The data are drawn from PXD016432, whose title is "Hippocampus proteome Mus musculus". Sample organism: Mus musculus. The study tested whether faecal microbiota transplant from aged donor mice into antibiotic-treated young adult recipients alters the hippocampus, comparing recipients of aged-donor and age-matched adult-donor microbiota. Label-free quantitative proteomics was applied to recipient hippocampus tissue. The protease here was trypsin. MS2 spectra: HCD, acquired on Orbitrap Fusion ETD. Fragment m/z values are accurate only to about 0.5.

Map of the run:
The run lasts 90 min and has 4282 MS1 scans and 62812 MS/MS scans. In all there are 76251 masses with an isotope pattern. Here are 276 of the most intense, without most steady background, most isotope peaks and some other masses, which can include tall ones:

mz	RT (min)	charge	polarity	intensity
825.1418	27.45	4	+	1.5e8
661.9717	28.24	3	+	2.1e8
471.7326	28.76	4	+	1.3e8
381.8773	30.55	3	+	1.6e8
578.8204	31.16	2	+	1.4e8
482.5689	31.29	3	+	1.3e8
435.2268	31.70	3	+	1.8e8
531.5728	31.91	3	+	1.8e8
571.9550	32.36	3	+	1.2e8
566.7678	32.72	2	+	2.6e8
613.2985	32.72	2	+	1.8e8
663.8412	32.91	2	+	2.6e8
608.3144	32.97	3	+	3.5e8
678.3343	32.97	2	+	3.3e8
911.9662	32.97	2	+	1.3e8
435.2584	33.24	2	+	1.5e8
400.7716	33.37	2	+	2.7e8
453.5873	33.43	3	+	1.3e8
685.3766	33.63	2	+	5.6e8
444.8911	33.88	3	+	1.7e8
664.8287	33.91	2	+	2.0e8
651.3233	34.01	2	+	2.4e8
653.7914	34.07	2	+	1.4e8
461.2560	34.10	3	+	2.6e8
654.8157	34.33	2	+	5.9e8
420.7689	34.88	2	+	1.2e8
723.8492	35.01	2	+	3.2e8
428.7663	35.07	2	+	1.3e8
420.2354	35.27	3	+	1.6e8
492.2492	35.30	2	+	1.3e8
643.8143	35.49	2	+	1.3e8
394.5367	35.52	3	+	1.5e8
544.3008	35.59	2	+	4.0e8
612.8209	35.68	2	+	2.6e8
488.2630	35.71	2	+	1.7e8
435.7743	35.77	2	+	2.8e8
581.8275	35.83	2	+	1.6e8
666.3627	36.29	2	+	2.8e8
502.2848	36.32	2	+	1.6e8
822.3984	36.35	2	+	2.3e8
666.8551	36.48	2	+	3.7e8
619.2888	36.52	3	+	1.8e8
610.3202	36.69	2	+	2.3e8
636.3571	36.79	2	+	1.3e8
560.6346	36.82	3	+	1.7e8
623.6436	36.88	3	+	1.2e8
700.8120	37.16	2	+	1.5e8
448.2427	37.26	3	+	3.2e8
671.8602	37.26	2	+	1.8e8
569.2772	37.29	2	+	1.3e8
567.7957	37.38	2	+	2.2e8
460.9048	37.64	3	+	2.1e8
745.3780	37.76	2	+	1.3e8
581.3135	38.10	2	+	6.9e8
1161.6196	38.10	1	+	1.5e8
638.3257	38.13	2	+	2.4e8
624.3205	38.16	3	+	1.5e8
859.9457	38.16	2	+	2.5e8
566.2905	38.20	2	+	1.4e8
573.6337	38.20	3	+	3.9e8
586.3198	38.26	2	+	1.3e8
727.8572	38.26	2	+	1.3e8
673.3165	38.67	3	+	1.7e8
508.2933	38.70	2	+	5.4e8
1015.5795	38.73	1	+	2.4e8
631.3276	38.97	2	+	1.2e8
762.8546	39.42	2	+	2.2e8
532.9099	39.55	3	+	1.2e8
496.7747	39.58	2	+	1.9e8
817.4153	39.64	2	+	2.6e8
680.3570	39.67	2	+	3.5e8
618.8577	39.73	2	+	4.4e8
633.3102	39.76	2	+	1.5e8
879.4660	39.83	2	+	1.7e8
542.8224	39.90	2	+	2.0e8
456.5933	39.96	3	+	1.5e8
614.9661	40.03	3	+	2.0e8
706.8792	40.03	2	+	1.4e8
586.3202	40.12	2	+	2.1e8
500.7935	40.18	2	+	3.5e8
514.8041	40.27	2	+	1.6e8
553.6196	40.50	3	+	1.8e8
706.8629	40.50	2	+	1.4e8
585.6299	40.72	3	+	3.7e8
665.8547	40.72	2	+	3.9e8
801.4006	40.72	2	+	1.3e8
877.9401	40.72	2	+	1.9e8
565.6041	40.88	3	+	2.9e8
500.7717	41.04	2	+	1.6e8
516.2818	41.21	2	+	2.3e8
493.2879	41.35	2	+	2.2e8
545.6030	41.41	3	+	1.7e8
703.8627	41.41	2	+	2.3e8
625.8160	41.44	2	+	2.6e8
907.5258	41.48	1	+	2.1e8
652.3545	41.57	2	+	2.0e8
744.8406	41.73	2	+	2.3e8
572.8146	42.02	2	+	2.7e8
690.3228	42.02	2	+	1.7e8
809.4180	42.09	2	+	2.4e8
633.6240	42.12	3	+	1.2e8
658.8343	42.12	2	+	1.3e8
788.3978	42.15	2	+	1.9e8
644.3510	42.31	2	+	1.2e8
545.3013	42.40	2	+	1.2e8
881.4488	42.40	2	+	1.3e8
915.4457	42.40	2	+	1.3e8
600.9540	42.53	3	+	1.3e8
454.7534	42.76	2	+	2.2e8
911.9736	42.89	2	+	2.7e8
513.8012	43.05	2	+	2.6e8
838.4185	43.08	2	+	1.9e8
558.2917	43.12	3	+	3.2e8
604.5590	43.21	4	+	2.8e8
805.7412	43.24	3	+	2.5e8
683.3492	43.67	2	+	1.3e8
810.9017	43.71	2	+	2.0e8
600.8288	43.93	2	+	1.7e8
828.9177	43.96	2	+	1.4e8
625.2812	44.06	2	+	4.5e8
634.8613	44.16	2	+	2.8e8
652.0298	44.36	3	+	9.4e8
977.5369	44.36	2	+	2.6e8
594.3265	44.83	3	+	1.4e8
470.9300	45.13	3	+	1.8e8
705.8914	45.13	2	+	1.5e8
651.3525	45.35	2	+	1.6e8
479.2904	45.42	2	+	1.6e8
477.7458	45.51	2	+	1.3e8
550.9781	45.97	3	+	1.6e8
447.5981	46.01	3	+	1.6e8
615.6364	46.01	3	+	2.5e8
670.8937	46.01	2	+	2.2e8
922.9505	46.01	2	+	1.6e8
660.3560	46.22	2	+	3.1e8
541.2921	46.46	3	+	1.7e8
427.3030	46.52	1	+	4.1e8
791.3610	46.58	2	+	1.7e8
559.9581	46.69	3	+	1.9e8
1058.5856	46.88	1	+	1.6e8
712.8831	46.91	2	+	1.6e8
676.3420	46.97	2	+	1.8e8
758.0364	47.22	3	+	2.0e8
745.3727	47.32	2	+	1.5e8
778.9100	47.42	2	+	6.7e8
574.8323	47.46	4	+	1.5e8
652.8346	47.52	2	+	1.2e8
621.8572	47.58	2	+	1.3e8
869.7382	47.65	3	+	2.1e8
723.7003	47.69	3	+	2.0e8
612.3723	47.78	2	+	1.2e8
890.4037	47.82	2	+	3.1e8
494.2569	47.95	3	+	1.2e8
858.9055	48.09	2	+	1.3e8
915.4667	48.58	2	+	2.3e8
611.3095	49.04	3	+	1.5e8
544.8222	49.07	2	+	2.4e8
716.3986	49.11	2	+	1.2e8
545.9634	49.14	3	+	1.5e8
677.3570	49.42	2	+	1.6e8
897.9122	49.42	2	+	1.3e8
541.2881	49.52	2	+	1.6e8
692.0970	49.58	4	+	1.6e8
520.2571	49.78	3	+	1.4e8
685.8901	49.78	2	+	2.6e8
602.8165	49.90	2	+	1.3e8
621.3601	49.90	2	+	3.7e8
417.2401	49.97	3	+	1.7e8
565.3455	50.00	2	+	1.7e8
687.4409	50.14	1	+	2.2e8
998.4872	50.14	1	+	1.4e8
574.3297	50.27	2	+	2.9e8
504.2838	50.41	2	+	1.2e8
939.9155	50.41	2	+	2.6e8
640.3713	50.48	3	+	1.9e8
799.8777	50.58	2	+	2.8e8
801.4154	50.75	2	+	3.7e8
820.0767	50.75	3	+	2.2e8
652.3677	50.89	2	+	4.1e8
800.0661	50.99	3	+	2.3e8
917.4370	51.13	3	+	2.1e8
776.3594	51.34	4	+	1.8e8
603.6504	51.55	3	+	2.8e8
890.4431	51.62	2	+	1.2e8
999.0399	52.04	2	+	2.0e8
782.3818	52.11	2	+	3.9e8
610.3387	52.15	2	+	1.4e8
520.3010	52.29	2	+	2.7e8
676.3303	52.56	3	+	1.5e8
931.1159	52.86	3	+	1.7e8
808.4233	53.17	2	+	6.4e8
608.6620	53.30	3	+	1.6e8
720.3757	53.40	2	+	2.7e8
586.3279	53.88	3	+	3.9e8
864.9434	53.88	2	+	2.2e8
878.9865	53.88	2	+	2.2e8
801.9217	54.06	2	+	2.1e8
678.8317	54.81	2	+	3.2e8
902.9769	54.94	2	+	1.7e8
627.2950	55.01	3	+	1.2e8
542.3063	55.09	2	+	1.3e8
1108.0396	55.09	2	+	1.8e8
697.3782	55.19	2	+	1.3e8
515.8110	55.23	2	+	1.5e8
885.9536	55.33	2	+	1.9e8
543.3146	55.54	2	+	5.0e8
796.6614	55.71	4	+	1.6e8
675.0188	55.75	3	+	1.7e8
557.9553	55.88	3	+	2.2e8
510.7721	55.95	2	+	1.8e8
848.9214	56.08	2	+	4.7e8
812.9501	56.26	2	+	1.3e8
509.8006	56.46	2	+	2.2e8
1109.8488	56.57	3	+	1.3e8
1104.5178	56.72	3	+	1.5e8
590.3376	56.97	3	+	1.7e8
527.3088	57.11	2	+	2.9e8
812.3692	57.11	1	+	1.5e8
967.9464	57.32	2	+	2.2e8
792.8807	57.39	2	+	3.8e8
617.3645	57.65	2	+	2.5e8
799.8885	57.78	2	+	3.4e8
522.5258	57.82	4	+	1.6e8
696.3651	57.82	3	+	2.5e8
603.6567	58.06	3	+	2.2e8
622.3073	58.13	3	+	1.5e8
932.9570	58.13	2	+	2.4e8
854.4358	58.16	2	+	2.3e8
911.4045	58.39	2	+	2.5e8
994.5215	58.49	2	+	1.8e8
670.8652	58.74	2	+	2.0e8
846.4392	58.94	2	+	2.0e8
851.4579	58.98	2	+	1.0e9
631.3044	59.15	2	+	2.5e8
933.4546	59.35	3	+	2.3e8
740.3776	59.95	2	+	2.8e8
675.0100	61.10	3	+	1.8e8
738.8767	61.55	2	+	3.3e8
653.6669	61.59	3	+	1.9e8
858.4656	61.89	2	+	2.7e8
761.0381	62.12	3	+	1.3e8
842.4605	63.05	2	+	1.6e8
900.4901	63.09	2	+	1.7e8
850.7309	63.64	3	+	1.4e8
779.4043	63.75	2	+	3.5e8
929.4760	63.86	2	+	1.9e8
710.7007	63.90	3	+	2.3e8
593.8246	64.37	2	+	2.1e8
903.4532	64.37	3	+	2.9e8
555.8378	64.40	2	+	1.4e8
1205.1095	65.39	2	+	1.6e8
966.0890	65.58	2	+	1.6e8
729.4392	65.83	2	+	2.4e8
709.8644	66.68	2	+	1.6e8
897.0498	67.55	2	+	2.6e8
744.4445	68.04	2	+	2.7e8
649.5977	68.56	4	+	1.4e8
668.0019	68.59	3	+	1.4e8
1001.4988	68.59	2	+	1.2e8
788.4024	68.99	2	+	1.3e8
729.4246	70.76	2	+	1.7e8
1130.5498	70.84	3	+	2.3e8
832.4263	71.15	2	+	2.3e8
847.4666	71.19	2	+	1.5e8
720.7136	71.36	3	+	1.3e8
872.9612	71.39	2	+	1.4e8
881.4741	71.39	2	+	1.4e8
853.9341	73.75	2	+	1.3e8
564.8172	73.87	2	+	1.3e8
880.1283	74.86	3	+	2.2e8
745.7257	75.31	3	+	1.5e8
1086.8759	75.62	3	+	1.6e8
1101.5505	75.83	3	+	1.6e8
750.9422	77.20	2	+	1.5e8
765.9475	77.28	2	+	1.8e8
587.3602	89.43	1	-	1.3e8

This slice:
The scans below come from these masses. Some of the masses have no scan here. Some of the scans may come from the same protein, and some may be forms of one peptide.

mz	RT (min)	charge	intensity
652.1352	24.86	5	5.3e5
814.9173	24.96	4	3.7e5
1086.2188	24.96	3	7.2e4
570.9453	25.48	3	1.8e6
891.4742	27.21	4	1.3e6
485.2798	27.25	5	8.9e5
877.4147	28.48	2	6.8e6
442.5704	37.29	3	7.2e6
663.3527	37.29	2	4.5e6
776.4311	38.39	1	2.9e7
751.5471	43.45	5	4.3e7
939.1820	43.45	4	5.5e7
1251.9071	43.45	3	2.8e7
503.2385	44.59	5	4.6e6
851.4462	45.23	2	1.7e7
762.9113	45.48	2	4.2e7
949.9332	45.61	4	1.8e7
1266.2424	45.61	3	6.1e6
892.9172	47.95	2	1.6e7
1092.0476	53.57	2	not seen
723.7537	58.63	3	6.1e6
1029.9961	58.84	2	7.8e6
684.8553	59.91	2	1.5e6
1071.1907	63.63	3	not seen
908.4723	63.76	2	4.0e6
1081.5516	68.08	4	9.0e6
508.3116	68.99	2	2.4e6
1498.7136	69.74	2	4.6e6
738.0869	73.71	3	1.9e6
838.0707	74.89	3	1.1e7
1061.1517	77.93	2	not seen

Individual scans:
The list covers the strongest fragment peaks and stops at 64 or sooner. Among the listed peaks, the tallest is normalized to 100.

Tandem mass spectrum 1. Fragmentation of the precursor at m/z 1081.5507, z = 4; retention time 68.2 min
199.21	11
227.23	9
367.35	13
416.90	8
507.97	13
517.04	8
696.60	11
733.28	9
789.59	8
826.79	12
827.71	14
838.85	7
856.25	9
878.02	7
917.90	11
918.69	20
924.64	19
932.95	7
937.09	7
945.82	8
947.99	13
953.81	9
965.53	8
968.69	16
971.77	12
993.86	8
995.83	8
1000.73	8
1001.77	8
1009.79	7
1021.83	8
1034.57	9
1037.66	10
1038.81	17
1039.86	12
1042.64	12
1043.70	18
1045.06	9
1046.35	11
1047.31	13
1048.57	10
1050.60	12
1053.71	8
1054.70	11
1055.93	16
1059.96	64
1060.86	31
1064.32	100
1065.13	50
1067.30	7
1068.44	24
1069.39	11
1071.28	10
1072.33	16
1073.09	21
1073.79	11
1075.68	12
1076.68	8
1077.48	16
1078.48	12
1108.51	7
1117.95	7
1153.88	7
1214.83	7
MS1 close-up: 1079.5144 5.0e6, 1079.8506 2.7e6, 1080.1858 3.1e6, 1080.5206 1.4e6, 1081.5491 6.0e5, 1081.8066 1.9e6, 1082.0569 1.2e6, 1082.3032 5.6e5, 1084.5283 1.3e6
Leading candidate: RAALPSHVVTMLDNFPTNLHPMSQLSAAITALNSESNFAR as its M+1 isotope (prob. 20%) or RAALPSHVVTMLDNFPTN(deam)LHPMSQLSAAITALNSESNFAR (prob. 10%)
Protein: Citrate synthase, mitochondrial (Cs, Q9CZU6), if the peptide is right
Peak annotations (top candidate): 1037.66 is y9; 1108.51 is y10; 1054.70 is y20^2+; 367.35 is b7^2+; 416.90 is b8^2+; 517.04 is b10^2+; 696.60 is b13^2+; 953.81 is b26^3+; 1038.81 is b29^3+; 1072.33 is b30^3+; 924.64 is b25^3+ or y8

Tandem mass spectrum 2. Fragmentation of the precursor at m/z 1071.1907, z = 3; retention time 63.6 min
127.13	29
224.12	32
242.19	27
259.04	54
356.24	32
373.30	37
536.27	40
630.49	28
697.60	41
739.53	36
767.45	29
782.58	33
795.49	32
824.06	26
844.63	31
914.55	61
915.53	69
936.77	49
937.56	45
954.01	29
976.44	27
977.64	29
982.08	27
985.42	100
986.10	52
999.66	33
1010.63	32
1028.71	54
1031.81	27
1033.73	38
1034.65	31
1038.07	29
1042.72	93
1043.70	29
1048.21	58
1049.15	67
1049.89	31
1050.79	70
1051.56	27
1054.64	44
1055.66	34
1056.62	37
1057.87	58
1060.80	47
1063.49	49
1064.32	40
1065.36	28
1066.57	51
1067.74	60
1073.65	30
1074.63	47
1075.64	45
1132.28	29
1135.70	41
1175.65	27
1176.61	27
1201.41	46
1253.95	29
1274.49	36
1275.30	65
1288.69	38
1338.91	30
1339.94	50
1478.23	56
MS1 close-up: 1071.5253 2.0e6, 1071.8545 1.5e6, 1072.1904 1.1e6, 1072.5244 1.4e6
Leading candidate: (carb)-SKNYEFMWNPHLGYILTC(cam)PSNLGTGLR (prob. 50%) or SK(carb)NYEFMWNPHLGYILTC(cam)PSNLGTGLR (prob. 35%)
Same sequence; the site is what is uncertain.
Protein: Creatine kinase B-type (Ckb, Q04447)
Peak annotations (top candidate): 914.55 is y9; 1074.63 is y10; 1175.65 is y11; 1288.69 is y12; 936.77 is y17^2+; 1274.49 is y22^2+; 1338.91 is y23^2+; 259.04 is b2; 373.30 is b3; 536.27 is b4; 739.53 is b11^2+; 242.19 is b2-NH3; 976.44 is y18-H2O^2+ or y18-NH3^2+; 985.42 is y18^2+ or y25^3+

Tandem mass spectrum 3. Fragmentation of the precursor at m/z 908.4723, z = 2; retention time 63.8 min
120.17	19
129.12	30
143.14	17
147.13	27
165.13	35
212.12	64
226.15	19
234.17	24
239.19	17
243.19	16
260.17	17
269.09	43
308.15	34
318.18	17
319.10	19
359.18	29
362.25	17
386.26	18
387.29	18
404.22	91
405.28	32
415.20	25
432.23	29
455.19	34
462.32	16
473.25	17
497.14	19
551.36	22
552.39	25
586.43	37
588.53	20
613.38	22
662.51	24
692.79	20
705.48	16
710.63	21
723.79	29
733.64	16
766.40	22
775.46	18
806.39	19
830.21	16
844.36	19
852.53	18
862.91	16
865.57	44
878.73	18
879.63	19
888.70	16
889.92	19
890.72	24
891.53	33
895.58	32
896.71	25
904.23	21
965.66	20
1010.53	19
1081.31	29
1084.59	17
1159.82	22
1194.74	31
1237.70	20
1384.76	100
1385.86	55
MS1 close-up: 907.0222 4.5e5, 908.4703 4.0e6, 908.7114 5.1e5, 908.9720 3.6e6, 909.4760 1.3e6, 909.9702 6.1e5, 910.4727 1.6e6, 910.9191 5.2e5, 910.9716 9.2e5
Leading candidate: no peptide assigned

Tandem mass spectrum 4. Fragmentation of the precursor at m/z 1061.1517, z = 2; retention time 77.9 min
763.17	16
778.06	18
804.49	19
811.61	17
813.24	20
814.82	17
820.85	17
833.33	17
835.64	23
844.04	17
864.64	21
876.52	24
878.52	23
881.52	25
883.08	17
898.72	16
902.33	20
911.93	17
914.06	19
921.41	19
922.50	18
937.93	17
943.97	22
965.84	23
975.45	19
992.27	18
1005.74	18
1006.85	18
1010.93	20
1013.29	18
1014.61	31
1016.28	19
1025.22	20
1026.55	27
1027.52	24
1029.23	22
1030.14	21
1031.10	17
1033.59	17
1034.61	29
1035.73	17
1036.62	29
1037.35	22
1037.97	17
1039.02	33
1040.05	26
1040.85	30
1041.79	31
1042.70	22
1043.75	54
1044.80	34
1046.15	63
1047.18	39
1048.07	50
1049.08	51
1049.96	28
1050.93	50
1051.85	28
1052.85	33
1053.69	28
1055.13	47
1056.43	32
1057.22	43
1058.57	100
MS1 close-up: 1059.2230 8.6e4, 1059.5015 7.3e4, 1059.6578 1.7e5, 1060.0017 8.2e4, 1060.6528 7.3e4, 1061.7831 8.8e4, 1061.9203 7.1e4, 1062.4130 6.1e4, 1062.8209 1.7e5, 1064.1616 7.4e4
Leading candidate: unidentified

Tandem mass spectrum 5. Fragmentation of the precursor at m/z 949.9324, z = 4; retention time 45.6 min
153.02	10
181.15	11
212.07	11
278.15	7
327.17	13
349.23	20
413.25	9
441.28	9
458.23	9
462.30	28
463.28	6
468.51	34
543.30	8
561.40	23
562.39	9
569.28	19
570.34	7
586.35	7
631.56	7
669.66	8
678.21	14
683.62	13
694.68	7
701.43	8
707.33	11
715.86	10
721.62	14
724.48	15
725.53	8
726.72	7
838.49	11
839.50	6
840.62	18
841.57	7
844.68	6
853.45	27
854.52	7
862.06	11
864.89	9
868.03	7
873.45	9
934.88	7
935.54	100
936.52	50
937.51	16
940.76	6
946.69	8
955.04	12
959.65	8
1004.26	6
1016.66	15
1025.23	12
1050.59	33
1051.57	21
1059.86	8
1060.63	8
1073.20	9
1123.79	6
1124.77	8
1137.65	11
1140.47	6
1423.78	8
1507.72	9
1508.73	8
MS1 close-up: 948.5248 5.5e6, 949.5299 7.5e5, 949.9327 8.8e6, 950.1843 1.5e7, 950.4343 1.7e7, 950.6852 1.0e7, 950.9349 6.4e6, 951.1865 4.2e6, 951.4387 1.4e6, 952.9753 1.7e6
Leading candidate: (carb)-HGGYQPSDEHKTDLNPDNLQGGDDLDPNYVLSSR (prob. 85%)
Protein: Creatine kinase B-type (Ckb, Q04447)
Peak annotations: 349.23 is y3; 462.30 is y4; 561.40 is y5; 724.48 is y6; 838.49 is y7; 935.54 is y8; 468.51 is y8^2+; 1050.59 is y9; 1507.72 is y14; 181.15 is b1; 458.23 is b4; 586.35 is b5; 862.06 is b15^2+; 721.62 is b19^3+; 840.62 is b23^3+; 955.04 is b26^3+; 543.30 is y5-H2O; 278.15 is b3-NH3; 569.28 is b5-NH3; 1025.23 is b18^2+ or b28^3+; 463.28 is y4 iso1; 562.39 is y5 iso1; 570.34 is b5-NH3 iso1; 725.53 is y6 iso1; 839.50 is y7 iso1; 936.52 is y8 iso1; 1051.57 is y9 iso1; 1508.73 is y14 iso1

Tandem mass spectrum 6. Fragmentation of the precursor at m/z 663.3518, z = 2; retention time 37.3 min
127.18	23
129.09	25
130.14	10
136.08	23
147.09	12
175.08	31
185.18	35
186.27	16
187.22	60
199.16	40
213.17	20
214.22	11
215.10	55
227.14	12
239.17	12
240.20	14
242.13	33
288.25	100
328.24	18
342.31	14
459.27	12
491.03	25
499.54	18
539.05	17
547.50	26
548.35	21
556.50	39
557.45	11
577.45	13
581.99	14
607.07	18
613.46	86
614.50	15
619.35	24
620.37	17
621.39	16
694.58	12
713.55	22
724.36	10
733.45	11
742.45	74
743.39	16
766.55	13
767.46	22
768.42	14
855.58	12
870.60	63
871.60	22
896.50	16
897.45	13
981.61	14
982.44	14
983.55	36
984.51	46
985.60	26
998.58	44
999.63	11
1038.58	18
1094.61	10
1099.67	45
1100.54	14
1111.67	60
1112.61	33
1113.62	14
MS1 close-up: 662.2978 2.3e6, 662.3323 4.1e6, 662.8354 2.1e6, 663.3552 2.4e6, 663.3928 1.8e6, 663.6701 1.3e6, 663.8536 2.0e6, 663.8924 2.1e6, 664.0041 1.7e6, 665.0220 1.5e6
Leading candidate: ILDEIEEHSIK (prob. 99%)
Protein: Septin-2 (Septin2, P42208)
Peak annotations: 147.09 is y1; 613.46 is y5; 742.45 is y6; 855.58 is y7; 984.51 is y8; 1099.67 is y9; 607.07 is y10^2+; 227.14 is b2; 342.31 is b3; 713.55 is b6; 129.09 is y1-H2O; 242.13 is y2-H2O; 724.36 is y6-H2O; 199.16 is a2; 614.50 is y5 iso1; 743.39 is y6 iso1; 985.60 is y8 iso1; 1100.54 is y9 iso1

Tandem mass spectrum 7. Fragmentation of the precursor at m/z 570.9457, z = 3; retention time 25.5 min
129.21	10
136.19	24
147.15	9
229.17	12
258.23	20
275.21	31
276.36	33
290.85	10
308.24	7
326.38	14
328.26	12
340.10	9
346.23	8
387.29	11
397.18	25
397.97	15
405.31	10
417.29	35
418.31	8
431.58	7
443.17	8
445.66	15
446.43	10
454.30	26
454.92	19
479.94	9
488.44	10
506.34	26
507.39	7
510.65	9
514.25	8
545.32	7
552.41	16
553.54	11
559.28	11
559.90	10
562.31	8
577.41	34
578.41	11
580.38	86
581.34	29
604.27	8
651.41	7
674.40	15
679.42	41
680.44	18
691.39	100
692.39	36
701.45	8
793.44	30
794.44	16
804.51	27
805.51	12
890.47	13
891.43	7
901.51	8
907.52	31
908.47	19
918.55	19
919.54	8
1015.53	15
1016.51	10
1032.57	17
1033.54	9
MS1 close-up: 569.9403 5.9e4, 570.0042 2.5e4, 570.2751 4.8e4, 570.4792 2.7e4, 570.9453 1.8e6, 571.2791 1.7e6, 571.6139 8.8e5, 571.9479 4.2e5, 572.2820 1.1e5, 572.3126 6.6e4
Leading candidate: HHAAYVNNLNATEEK (prob. 99%)
Protein: Superoxide dismutase [Mn], mitochondrial (Sod2, P09671)
Peak annotations: 147.15 is y1; 276.36 is y2; 405.31 is y3; 506.34 is y4; 577.41 is y5; 691.39 is y6; 804.51 is y7; 918.55 is y8; 1032.57 is y9; 275.21 is b2; 346.23 is b3; 417.29 is b4; 580.38 is b5; 290.85 is b5^2+; 679.42 is b6; 793.44 is b7; 397.18 is b7^2+; 907.52 is b8; 454.30 is b8^2+; 129.21 is y1-H2O; 387.29 is y3-H2O; 901.51 is y8-NH3; 1015.53 is y9-NH3; 328.26 is b3-H2O; 562.31 is b5-H2O; 651.41 is a6; 258.23 is y2-H2O or b2-NH3; 674.40 is y6-NH3 or y12-H2O^2+; 136.19 is imm(Y); 418.31 is b4 iso1; 507.39 is y4 iso1; 578.41 is y5 iso1; 581.34 is b5 iso1; 680.44 is b6 iso1; 692.39 is y6 iso1; 794.44 is b7 iso1; 805.51 is y7 iso1; 908.47 is b8 iso1; 919.54 is y8 iso1; 1016.51 is y9-NH3 iso1; 1033.54 is y9 iso1

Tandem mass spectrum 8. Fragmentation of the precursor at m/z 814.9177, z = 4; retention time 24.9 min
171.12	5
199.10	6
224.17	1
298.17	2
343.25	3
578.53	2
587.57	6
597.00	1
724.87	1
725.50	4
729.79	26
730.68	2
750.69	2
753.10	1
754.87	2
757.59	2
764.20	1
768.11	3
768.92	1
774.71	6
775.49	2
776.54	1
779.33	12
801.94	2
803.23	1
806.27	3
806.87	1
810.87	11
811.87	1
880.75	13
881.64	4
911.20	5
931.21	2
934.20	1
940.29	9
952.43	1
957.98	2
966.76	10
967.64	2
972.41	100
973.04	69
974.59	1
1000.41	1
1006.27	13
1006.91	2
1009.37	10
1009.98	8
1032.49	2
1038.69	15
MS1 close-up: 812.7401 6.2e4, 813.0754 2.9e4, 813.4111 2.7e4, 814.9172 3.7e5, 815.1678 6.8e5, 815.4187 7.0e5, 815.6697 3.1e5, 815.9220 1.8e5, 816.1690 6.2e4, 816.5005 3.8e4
Leading candidate: GSPTPSGTRPTTGQATPQSQQPPKPPEQSRR (prob. 90%)
Protein: Protein piccolo (Pclo, Q9QYX7)
Peak annotations: 880.75 is y15^2+; 966.76 is y17^2+; 806.27 is y22^3+; 940.29 is y26^3+; 972.41 is y27^3+; 1006.27 is y28^3+; 1038.69 is y29^3+; 343.25 is b4

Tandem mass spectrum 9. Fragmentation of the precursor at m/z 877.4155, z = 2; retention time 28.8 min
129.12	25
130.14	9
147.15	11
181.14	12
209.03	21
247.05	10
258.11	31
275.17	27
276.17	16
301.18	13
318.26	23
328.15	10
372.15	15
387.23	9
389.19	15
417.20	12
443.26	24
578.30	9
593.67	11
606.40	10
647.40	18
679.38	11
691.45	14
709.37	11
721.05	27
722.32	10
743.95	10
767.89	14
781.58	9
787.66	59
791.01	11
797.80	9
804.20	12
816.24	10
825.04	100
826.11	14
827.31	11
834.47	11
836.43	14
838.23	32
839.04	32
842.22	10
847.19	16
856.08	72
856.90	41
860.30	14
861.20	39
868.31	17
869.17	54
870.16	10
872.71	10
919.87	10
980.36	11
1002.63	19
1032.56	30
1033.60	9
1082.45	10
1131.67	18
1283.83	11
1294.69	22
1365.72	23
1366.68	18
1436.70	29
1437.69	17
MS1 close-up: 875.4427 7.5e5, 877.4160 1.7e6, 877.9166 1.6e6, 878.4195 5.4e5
Against scan 7, the neutral mass is about 43.00 Da heavier. Recurring here: that scan's y1, y2, y6 and y9. Shifted by that mass: that scan's b2 to 318.26, b3 to 389.19, b6 to 722.32, b7 to 836.43.
Leading candidate: (carb)-HHAAYVNNLNATEEK (prob. 85%)
Protein: Superoxide dismutase [Mn], mitochondrial (Sod2, P09671)
Peak annotations: 147.15 is y1; 276.17 is y2; 691.45 is y6; 1032.56 is y9; 1131.67 is y10; 1294.69 is y11; 1365.72 is y12; 1436.70 is y13; 787.66 is y14^2+; 181.14 is b1; 318.26 is b2; 389.19 is b3; 722.32 is b6; 836.43 is b7; 129.12 is y1-H2O; 387.23 is y3-H2O; 1033.60 is y9 iso1; 1366.68 is y12 iso1; 1437.69 is y13 iso1

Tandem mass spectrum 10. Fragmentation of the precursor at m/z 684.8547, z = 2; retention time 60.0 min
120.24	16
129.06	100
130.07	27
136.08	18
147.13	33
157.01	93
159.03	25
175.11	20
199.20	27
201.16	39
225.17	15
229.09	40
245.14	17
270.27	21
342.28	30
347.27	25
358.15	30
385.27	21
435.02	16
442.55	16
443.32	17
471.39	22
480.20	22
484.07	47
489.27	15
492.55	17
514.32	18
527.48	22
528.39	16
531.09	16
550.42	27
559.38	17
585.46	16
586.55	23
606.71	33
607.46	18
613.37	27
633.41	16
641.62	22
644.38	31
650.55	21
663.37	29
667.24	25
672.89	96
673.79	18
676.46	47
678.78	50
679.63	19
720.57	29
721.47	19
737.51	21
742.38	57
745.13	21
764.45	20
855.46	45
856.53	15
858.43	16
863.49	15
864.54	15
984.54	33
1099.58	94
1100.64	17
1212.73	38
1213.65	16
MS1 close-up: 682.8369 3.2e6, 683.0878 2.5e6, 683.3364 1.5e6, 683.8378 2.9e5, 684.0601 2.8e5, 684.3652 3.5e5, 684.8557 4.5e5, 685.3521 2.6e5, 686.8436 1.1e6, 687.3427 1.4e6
Relative to scan 6, the neutral mass is about 43.01 Da heavier. The peaks in common include that scan's y1, y5, y6, y7, y8, y9 and y10^2+. Moved by the same mass: that scan's b2 to 270.27, b3 to 385.27.
Leading candidate: (carb)-ILDEIEEHSIK (prob. 85%)
Protein: Septin-2 (Septin2, P42208)
Peak annotations: 147.13 is y1; 347.27 is y3; 613.37 is y5; 742.38 is y6; 855.46 is y7; 984.54 is y8; 1099.58 is y9; 550.42 is y9^2+; 1212.73 is y10; 606.71 is y10^2+; 157.01 is b1; 270.27 is b2; 385.27 is b3; 514.32 is b4; 129.06 is a1; 856.53 is y7 iso1; 1100.64 is y9 iso1; 1213.65 is y10 iso1

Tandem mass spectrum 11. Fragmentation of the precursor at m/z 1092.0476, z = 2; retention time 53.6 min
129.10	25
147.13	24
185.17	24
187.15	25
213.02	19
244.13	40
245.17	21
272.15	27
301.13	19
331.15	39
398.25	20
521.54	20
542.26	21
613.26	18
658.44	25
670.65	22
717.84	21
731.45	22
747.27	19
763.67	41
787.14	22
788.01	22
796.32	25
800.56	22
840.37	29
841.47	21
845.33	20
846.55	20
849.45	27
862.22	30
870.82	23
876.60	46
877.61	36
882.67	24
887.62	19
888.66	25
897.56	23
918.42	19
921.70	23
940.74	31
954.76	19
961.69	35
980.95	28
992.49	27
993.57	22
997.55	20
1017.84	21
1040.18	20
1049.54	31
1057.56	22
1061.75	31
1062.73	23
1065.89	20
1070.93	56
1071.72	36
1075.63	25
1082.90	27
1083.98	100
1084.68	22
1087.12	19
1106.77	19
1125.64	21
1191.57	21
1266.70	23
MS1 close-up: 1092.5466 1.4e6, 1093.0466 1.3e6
Leading candidate: (carb)-FNGGGHINHTIFWTNLSPK (prob. 40%)
Protein: Superoxide dismutase [Mn], mitochondrial (Sod2, P09671), if the peptide is right
Peak annotations: 147.13 is y1; 244.13 is y2; 331.15 is y3; 845.33 is y7; 992.49 is y8; 613.26 is b6; 840.37 is b8; 1191.57 is b11; 129.10 is y1-H2O; 1082.90 is prec-H2O^2+; 1083.98 is prec-NH3^2+; 993.57 is y8 iso1

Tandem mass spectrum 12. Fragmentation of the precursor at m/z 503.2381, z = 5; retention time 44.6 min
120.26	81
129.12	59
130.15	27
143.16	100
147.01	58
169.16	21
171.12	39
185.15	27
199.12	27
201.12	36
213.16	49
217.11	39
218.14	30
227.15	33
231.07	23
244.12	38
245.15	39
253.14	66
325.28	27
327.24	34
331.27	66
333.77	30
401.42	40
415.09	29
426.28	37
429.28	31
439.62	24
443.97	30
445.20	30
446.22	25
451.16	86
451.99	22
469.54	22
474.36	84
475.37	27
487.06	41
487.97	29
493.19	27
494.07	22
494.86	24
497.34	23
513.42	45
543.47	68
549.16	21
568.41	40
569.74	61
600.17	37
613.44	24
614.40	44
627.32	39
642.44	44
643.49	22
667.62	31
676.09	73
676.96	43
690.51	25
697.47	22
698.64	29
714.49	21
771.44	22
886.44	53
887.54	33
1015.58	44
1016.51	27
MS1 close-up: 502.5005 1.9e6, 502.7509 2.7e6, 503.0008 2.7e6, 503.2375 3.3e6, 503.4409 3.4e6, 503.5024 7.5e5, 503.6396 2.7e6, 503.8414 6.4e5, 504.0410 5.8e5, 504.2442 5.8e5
Leading candidate: (cam)-LRFPAEDEFPDLSSHNNHMAK (prob. 85%)
Protein: Creatine kinase B-type (Ckb, Q04447)
Peak annotations: 147.01 is y1; 218.14 is y2; 714.49 is y6; 426.28 is y7^2+; 513.42 is y9^2+; 569.74 is y10^2+; 627.32 is y11^2+; 676.09 is y12^2+; 451.16 is y12^3+; 171.12 is b1; 327.24 is b2; 474.36 is b3; 642.44 is b5; 771.44 is b6; 886.44 is b7; 443.97 is b7^2+; 1015.58 is b8; 129.12 is y1-H2O; 143.16 is a1; 120.26 is imm(F); 475.37 is b3 iso1; 643.49 is b5 iso1; 887.54 is b7 iso1; 1016.51 is b8 iso1

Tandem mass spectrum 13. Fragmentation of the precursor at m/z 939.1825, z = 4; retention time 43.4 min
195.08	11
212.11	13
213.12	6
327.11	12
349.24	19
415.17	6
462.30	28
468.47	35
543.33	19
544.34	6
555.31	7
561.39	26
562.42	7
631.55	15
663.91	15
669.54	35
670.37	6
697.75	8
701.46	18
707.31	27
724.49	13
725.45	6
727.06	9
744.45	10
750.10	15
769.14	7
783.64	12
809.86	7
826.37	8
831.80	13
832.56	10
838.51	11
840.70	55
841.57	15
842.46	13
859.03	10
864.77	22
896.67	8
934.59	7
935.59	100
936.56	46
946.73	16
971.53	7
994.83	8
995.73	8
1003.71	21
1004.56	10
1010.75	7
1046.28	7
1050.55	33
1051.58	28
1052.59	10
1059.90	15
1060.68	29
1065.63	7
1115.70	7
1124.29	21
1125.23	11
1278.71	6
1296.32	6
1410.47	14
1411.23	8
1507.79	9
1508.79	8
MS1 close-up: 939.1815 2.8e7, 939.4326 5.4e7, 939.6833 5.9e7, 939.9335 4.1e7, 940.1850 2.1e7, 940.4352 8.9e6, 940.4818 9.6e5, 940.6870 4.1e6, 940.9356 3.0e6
Against scan 5, this peptide measures about 43.00 Da lighter. Recurring here: that scan's y4, y5, y6, y7, y8, y8^2+, y9 and y14. Moved by the same mass, divided by the ion's charge: that scan's b4 to 415.17, b15^2+ to 840.70, b23^3+ to 826.37.
Leading candidate: HGGYQPSDEHKTDLNPDNLQGGDDLDPNYVLSSR (prob. 99%)
Protein: Creatine kinase B-type (Ckb, Q04447)
Peak annotations: 349.24 is y3; 462.30 is y4; 561.39 is y5; 724.49 is y6; 838.51 is y7; 935.59 is y8; 468.47 is y8^2+; 1050.55 is y9; 1278.71 is y11; 1507.79 is y14; 195.08 is b2; 415.17 is b4; 727.06 is b13^2+; 783.64 is b14^2+; 840.70 is b15^2+; 946.73 is b17^2+; 631.55 is b17^3+; 1003.71 is b18^2+; 1124.29 is b20^2+; 750.10 is b20^3+; 826.37 is b23^3+; 1296.32 is b24^2+; 864.77 is b24^3+; 1410.47 is b26^2+; 543.33 is b5 or y5-H2O; 669.54 is b12^2+ or b18^3+; 562.42 is y5 iso1; 725.45 is y6 iso1; 936.56 is y8 iso1; 1051.58 is y9 iso1; 1508.79 is y14 iso1

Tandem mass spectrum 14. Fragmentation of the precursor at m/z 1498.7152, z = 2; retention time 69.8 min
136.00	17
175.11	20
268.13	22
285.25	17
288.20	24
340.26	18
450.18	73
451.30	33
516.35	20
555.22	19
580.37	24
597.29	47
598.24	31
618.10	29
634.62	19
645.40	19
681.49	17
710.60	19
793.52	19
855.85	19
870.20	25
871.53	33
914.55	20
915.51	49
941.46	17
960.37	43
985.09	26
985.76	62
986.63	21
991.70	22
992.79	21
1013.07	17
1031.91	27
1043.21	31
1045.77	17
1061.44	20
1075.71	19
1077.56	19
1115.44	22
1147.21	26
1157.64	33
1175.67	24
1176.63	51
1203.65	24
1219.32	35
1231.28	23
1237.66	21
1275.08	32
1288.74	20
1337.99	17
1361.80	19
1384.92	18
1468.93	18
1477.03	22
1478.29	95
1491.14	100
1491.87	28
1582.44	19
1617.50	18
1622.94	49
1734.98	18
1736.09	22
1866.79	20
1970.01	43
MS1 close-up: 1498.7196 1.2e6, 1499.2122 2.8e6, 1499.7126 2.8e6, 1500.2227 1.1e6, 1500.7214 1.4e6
Leading candidate: (carb)-NYEFMWNPHLGYILTC(cam)PSNLGTGLR (prob. 35%)
Protein: Creatine kinase B-type (Ckb, Q04447), if the peptide is right
Peak annotations: 175.11 is y1; 288.20 is y2; 914.55 is y9; 1175.67 is y11; 1288.74 is y12; 1734.98 is y16; 985.09 is y18^2+; 450.18 is b3; 597.29 is b4; 1157.64 is y11-H2O; 580.37 is b4-NH3; 136.00 is imm(Y); 1736.09 is y16 iso1

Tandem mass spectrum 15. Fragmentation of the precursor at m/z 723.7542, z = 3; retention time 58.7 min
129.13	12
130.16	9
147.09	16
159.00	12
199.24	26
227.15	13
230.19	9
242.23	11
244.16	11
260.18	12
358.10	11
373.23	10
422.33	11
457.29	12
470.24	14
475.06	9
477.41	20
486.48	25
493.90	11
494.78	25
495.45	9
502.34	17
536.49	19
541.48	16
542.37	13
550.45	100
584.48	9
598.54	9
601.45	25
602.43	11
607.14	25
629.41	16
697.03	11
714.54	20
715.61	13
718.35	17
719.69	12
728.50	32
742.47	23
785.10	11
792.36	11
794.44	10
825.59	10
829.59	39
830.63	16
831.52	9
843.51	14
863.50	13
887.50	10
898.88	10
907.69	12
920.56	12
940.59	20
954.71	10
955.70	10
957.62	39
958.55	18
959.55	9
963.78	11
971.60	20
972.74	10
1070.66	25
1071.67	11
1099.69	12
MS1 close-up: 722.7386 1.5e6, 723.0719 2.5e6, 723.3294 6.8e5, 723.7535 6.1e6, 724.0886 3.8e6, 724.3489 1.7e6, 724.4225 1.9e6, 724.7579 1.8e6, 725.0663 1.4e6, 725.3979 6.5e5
Leading candidate: LLQHHITQQLQDIVEILK (prob. 99%)
Protein: Protein phosphatase 1H (Ppm1h, Q3UYC0)
Peak annotations: 147.09 is y1; 260.18 is y2; 373.23 is y3; 502.34 is y4; 601.45 is y5; 714.54 is y6; 829.59 is y7; 957.62 is y8; 1070.66 is y9; 227.15 is b2; 629.41 is b5; 742.47 is b6; 843.51 is b7; 422.33 is b7^2+; 971.60 is b8; 486.48 is b8^2+; 1099.69 is b9; 550.45 is b9^2+; 607.14 is b10^2+; 728.50 is b12^2+; 785.10 is b13^2+; 129.13 is y1-H2O; 242.23 is y2-H2O; 940.59 is y8-NH3; 541.48 is b9-H2O^2+; 199.24 is a2; 825.59 is b14-H2O^2+ or b7-H2O; 602.43 is y5 iso1; 830.63 is y7 iso1; 958.55 is y8 iso1; 972.74 is b8 iso1; 1071.67 is y9 iso1

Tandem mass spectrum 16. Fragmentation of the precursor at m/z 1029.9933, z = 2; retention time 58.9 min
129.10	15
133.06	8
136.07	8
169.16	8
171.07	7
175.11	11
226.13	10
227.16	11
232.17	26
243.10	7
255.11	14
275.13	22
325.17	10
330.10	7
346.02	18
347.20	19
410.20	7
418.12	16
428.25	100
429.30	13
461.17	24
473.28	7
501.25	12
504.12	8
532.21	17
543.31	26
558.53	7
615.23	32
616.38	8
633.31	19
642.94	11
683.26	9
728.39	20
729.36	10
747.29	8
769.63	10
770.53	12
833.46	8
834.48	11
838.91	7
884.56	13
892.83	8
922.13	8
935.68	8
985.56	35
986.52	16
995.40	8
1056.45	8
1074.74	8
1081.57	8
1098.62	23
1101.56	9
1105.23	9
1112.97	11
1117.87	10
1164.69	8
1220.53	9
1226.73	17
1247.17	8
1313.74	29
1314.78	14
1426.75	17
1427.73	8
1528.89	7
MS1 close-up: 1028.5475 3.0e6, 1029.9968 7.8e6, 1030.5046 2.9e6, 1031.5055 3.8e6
Leading candidate: (carb)-AC(cam)ADATLSQITNNIDPVGR (prob. 85%)
Protein: Guanine nucleotide-binding protein G(I)/G(S)/G(T) subunit beta-1 (Gnb1, P62874)
Peak annotations: 175.11 is y1; 232.17 is y2; 428.25 is y4; 543.31 is y5; 770.53 is y7; 884.56 is y8; 985.56 is y9; 1098.62 is y10; 1226.73 is y11; 1313.74 is y12; 1426.75 is y13; 275.13 is b2; 346.02 is b3; 461.17 is b4; 532.21 is b5; 633.31 is b6; 833.46 is b8; 410.20 is y4-H2O; 1081.57 is y10-NH3; 615.23 is b6-H2O; 728.39 is b7-H2O; 1056.45 is b10-H2O; 504.12 is a5; 429.30 is y4 iso1; 616.38 is b6-H2O iso1; 729.36 is b7-H2O iso1; 986.52 is y9 iso1; 1314.78 is y12 iso1; 1427.73 is y13 iso1

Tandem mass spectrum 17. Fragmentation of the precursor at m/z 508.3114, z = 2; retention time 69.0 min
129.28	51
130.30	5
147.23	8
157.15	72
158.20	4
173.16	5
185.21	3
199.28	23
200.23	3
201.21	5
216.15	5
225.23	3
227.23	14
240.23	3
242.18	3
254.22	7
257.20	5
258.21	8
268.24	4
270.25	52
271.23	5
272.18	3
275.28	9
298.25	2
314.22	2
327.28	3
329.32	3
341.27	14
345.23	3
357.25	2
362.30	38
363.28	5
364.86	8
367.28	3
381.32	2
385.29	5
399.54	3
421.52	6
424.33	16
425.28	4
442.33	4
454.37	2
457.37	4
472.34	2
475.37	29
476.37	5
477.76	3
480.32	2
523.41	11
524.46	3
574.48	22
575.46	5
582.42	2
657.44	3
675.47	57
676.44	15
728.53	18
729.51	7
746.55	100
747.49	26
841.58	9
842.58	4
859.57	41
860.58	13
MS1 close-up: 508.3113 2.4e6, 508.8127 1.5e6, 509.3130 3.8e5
Leading candidate: (carb)-LLATVLSQK (prob. 85%)
Protein: Caskin-1 (Caskin1, Q6P9K8)
Peak annotations: 147.23 is y1; 275.28 is y2; 362.30 is y3; 475.37 is y4; 574.48 is y5; 675.47 is y6; 746.55 is y7; 859.57 is y8; 157.15 is b1; 270.25 is b2; 341.27 is b3; 442.33 is b4; 257.20 is y2-H2O; 258.21 is y2-NH3; 345.23 is y3-NH3; 457.37 is y4-H2O; 657.44 is y6-H2O; 728.53 is y7-H2O; 424.33 is b4-H2O; 523.41 is b5-H2O; 242.18 is a2; 129.28 is a1 or y1-H2O; 841.58 is y8-H2O or a8; 363.28 is y3 iso1; 425.28 is b4-H2O iso1; 476.37 is y4 iso1; 524.46 is b5-H2O iso1; 575.46 is y5 iso1; 676.44 is y6 iso1; 747.49 is y7 iso1; 860.58 is y8 iso1

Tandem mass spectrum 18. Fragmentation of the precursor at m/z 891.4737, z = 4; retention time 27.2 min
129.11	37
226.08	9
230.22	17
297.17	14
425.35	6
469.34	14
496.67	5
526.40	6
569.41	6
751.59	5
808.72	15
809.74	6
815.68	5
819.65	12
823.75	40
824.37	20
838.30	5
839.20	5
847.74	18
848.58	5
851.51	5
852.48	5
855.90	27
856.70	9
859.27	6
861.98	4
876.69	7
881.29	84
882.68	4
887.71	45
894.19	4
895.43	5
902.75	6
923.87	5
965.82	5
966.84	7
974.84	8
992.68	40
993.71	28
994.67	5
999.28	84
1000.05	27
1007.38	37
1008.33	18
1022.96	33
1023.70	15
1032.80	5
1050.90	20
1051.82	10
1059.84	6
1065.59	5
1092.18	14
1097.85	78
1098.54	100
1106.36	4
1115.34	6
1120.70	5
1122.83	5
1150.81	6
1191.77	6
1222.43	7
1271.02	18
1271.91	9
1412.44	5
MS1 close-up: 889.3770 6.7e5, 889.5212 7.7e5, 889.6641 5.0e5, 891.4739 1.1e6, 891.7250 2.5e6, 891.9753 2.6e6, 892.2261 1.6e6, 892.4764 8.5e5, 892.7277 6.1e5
Leading candidate: unassigned

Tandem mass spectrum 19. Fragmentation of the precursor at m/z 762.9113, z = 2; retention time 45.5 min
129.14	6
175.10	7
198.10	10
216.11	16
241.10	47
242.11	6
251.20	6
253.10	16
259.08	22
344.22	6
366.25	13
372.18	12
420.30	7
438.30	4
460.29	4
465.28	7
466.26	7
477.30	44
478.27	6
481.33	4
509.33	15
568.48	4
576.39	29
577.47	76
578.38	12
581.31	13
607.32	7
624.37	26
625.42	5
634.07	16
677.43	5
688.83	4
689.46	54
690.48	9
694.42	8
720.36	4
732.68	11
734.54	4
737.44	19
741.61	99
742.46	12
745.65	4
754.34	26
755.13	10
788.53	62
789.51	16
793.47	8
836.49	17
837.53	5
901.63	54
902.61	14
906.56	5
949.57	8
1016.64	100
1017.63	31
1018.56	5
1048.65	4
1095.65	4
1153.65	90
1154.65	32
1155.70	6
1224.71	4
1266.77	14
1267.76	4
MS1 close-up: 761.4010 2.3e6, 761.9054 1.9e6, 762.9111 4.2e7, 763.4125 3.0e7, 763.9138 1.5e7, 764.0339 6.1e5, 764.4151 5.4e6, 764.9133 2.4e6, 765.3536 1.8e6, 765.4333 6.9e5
Leading candidate: HDLLQKTLGESQR (prob. 99%)
Protein: SLIT-ROBO Rho GTPase-activating protein 2 (Srgap2, Q91Z67)
Peak annotations: 175.10 is y1; 576.39 is y5; 689.46 is y6; 694.42 is y12^2+; 253.10 is b2; 366.25 is b3; 607.32 is b5; 836.49 is b7; 949.57 is b8; 372.18 is y3-H2O; 690.48 is y6 iso1; 837.53 is b7 iso1

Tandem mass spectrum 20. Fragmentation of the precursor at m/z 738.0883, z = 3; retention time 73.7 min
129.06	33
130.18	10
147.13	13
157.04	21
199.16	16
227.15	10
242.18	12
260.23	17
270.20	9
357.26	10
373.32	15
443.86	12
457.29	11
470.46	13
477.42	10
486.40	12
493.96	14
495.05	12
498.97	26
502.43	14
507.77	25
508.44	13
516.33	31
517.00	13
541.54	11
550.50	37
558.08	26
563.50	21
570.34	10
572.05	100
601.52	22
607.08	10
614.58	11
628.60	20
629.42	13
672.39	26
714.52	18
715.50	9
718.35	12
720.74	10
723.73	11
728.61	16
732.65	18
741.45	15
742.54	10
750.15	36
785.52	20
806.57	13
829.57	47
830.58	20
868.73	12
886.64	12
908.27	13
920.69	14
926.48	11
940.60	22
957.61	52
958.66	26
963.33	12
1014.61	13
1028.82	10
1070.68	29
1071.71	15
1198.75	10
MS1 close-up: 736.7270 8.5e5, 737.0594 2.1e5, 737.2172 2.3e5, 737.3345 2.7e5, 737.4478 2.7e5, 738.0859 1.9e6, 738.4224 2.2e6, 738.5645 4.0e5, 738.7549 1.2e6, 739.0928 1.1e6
Relative to scan 15, this peptide measures about 43.00 Da heavier. Recurring here: that scan's y2, y3, y4, y5, y6, y7, y8 and y9. Moved by the same mass, divided by the ion's charge: that scan's b2 to 270.20, b5 to 672.39, b6 to 785.52, b7 to 886.64, b7^2+ to 443.86.
Leading candidate: (carb)-LLQHHITQQLQDIVEILK (prob. 80%)
Protein: Protein phosphatase 1H (Ppm1h, Q3UYC0), if the peptide is right
Peak annotations: 147.13 is y1; 260.23 is y2; 373.32 is y3; 502.43 is y4; 601.52 is y5; 714.52 is y6; 829.57 is y7; 957.61 is y8; 1070.68 is y9; 1198.75 is y10; 908.27 is y15^2+; 1028.82 is y17^2+; 270.20 is b2; 672.39 is b5; 785.52 is b6; 886.64 is b7; 443.86 is b7^2+; 1014.61 is b8; 507.77 is b8^2+; 572.05 is b9^2+; 628.60 is b10^2+; 750.15 is b12^2+; 806.57 is b13^2+; 920.69 is b15^2+; 940.60 is y8-NH3; 129.06 is a1 or y1-H2O; 242.18 is a2 or y2-H2O; 715.50 is y6 iso1; 830.58 is y7 iso1; 958.66 is y8 iso1; 1071.71 is y9 iso1

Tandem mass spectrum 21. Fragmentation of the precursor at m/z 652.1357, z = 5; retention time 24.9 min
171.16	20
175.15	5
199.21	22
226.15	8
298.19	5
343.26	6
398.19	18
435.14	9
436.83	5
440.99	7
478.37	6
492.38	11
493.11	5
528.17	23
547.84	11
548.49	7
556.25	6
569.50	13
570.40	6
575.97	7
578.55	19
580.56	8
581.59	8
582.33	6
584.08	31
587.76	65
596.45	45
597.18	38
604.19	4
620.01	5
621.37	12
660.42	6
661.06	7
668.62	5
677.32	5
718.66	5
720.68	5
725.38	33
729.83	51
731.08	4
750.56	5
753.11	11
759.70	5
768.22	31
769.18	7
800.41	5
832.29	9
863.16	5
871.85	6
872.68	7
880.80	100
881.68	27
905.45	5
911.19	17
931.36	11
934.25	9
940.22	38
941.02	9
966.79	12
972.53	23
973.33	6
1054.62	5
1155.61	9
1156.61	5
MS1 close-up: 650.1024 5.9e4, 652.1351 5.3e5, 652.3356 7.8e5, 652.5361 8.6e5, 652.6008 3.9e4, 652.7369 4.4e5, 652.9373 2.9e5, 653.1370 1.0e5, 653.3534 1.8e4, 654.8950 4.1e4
The same neutral mass as scan 8, in a different charge state and at about the same time. Recurring here: that scan's y15^2+, y17^2+, y26^3+ and y27^3+.
Leading candidate: GSPTPSGTRPTTGQATPQSQQPPKPPEQSRR (prob. 99%)
Protein: Protein piccolo (Pclo, Q9QYX7)
Peak annotations: 175.15 is y1; 435.14 is y7^2+; 547.84 is y9^2+; 596.45 is y10^2+; 660.42 is y11^2+; 832.29 is y14^2+; 880.80 is y15^2+; 587.76 is y15^3+; 931.36 is y16^2+; 621.37 is y16^3+; 966.79 is y17^2+; 911.19 is y25^3+; 940.22 is y26^3+; 972.53 is y27^3+; 584.08 is b7; 905.45 is b19^2+; 528.17 is y4-H2O

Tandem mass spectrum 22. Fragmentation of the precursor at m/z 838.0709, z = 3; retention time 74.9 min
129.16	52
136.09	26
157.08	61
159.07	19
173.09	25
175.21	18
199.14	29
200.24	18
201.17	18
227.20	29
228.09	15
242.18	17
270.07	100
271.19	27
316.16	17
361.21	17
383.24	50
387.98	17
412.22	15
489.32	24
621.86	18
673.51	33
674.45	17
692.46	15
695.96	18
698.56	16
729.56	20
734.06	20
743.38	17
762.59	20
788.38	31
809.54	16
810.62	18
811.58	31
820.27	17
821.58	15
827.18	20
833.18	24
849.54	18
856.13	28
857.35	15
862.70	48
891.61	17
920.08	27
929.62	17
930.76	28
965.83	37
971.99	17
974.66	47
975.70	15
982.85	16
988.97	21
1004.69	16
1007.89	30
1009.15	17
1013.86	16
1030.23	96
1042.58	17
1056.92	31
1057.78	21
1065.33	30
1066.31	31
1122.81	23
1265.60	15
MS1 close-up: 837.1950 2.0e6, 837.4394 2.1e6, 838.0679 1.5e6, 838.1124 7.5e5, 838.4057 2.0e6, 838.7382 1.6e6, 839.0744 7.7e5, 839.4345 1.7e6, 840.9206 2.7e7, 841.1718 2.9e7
Leading candidate: (carb)-LLLAGYDDFNC(cam)NVWDALKADR (prob. 85%)
Protein: Guanine nucleotide-binding protein G(I)/G(S)/G(T) subunit beta-1 (Gnb1, P62874)
Peak annotations: 175.21 is y1; 361.21 is y3; 489.32 is y4; 673.51 is y6; 788.38 is y7; 974.66 is y8; 920.08 is y15^2+; 1030.23 is y17^2+; 1065.33 is y18^2+; 157.08 is b1; 270.07 is b2; 383.24 is b3; 129.16 is a1; 242.18 is a2; 862.70 is y14^2+ or b14^2+; 136.09 is imm(Y); 159.07 is imm(W); 975.70 is y8 iso1

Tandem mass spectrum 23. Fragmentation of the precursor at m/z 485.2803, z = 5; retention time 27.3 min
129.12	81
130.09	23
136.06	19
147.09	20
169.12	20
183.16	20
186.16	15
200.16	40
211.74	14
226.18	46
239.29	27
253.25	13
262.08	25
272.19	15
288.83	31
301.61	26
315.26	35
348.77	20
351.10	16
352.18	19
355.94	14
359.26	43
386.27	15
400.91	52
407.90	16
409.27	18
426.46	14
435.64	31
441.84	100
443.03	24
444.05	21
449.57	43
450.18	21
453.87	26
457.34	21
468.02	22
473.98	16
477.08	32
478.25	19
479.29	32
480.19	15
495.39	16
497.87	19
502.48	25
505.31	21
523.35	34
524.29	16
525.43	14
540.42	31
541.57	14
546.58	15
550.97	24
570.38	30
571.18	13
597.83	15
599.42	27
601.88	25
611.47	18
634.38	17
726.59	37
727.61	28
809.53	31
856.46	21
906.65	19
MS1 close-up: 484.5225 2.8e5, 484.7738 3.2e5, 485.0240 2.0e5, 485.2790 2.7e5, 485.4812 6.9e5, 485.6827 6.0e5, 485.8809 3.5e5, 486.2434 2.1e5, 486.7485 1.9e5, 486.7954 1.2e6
Leading candidate: RAHGTPPPVSPKPPPPPTAPKPAK (prob. 99%)
Protein: Caskin-1 (Caskin1, Q6P9K8)
Peak annotations: 147.09 is y1; 315.26 is y3; 540.42 is y5; 611.47 is y6; 809.53 is y8; 453.87 is y9^2+; 502.48 is y10^2+; 550.97 is y11^2+; 599.42 is y12^2+; 634.38 is y19^3+; 183.16 is b3^2+; 211.74 is b4^2+; 523.35 is b5; 359.26 is b7^2+; 407.90 is b8^2+; 457.34 is b9^2+; 441.84 is b13^3+; 505.31 is b5-H2O; 129.12 is a1 or y1-H2O; 200.16 is a2 or y2-H2O; 906.65 is y9 or b18^2+; 524.29 is b5 iso1; 541.57 is y5 iso1

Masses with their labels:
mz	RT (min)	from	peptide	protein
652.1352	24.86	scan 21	GSPTPSGTRPTTGQATPQSQQPPKPPEQSRR	Pclo
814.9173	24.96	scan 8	GSPTPSGTRPTTGQATPQSQQPPKPPEQSRR	Pclo
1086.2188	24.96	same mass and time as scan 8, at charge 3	GSPTPSGTRPTTGQATPQSQQPPKPPEQSRR	Pclo
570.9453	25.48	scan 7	HHAAYVNNLNATEEK	Sod2
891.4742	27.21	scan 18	unknown	-
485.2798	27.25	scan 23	RAHGTPPPVSPKPPPPPTAPKPAK	Caskin1
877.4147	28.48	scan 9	(carb)-HHAAYVNNLNATEEK	Sod2
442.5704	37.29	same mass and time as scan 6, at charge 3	ILDEIEEHSIK	Septin2
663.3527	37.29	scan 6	ILDEIEEHSIK	Septin2
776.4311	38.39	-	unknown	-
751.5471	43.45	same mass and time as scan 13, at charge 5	HGGYQPSDEHKTDLNPDNLQGGDDLDPNYVLSSR	Ckb
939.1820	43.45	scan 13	HGGYQPSDEHKTDLNPDNLQGGDDLDPNYVLSSR	Ckb
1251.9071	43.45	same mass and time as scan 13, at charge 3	HGGYQPSDEHKTDLNPDNLQGGDDLDPNYVLSSR	Ckb
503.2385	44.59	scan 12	(cam)-LRFPAEDEFPDLSSHNNHMAK	Ckb
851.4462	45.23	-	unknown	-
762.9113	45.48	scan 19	HDLLQKTLGESQR	Srgap2
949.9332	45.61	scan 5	(carb)-HGGYQPSDEHKTDLNPDNLQGGDDLDPNYVLSSR	Ckb
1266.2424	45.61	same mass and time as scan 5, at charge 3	(carb)-HGGYQPSDEHKTDLNPDNLQGGDDLDPNYVLSSR	Ckb
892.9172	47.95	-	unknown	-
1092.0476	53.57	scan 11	(carb)-FNGGGHINHTIFWTNLSPK (only a guess)	Sod2, if the peptide is right
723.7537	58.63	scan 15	LLQHHITQQLQDIVEILK	Ppm1h
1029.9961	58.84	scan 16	(carb)-AC(cam)ADATLSQITNNIDPVGR	Gnb1
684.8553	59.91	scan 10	(carb)-ILDEIEEHSIK	Septin2
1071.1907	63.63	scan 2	(carb)-SKNYEFMWNPHLGYILTC(cam)PSNLGTGLR (site uncertain)	Ckb
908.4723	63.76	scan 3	unknown	-
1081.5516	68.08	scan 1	RAALPSHVVTMLDNFPTNLHPMSQLSAAITALNSESNFAR as its M+1 isotope (only a guess)	Cs, if the peptide is right
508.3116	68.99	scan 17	(carb)-LLATVLSQK	Caskin1
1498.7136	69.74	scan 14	(carb)-NYEFMWNPHLGYILTC(cam)PSNLGTGLR (only a guess)	Ckb, if the peptide is right
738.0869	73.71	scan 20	(carb)-LLQHHITQQLQDIVEILK (uncertain)	Ppm1h, if the peptide is right
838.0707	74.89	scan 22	(carb)-LLLAGYDDFNC(cam)NVWDALKADR	Gnb1
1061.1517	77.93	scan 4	unknown	-

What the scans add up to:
- Scans 2, 5, 12 and 13: 3 peptides of Creatine kinase B-type (Ckb, Q04447). These scans cover residues 12-32, 97-130 and 266-292 of its 381 residues. Scan 14 may belong here too.
- Scans 16 and 22: 2 peptides of Guanine nucleotide-binding protein G(I)/G(S)/G(T) subunit beta-1 (Gnb1, P62874). These scans cover residues 24-42 and 284-304 of its 340 residues.
- Scans 17 and 23: 2 peptides of Caskin-1 (Caskin1, Q6P9K8). These scans cover residues 414-422 and 1264-1287 of its 1431 residues.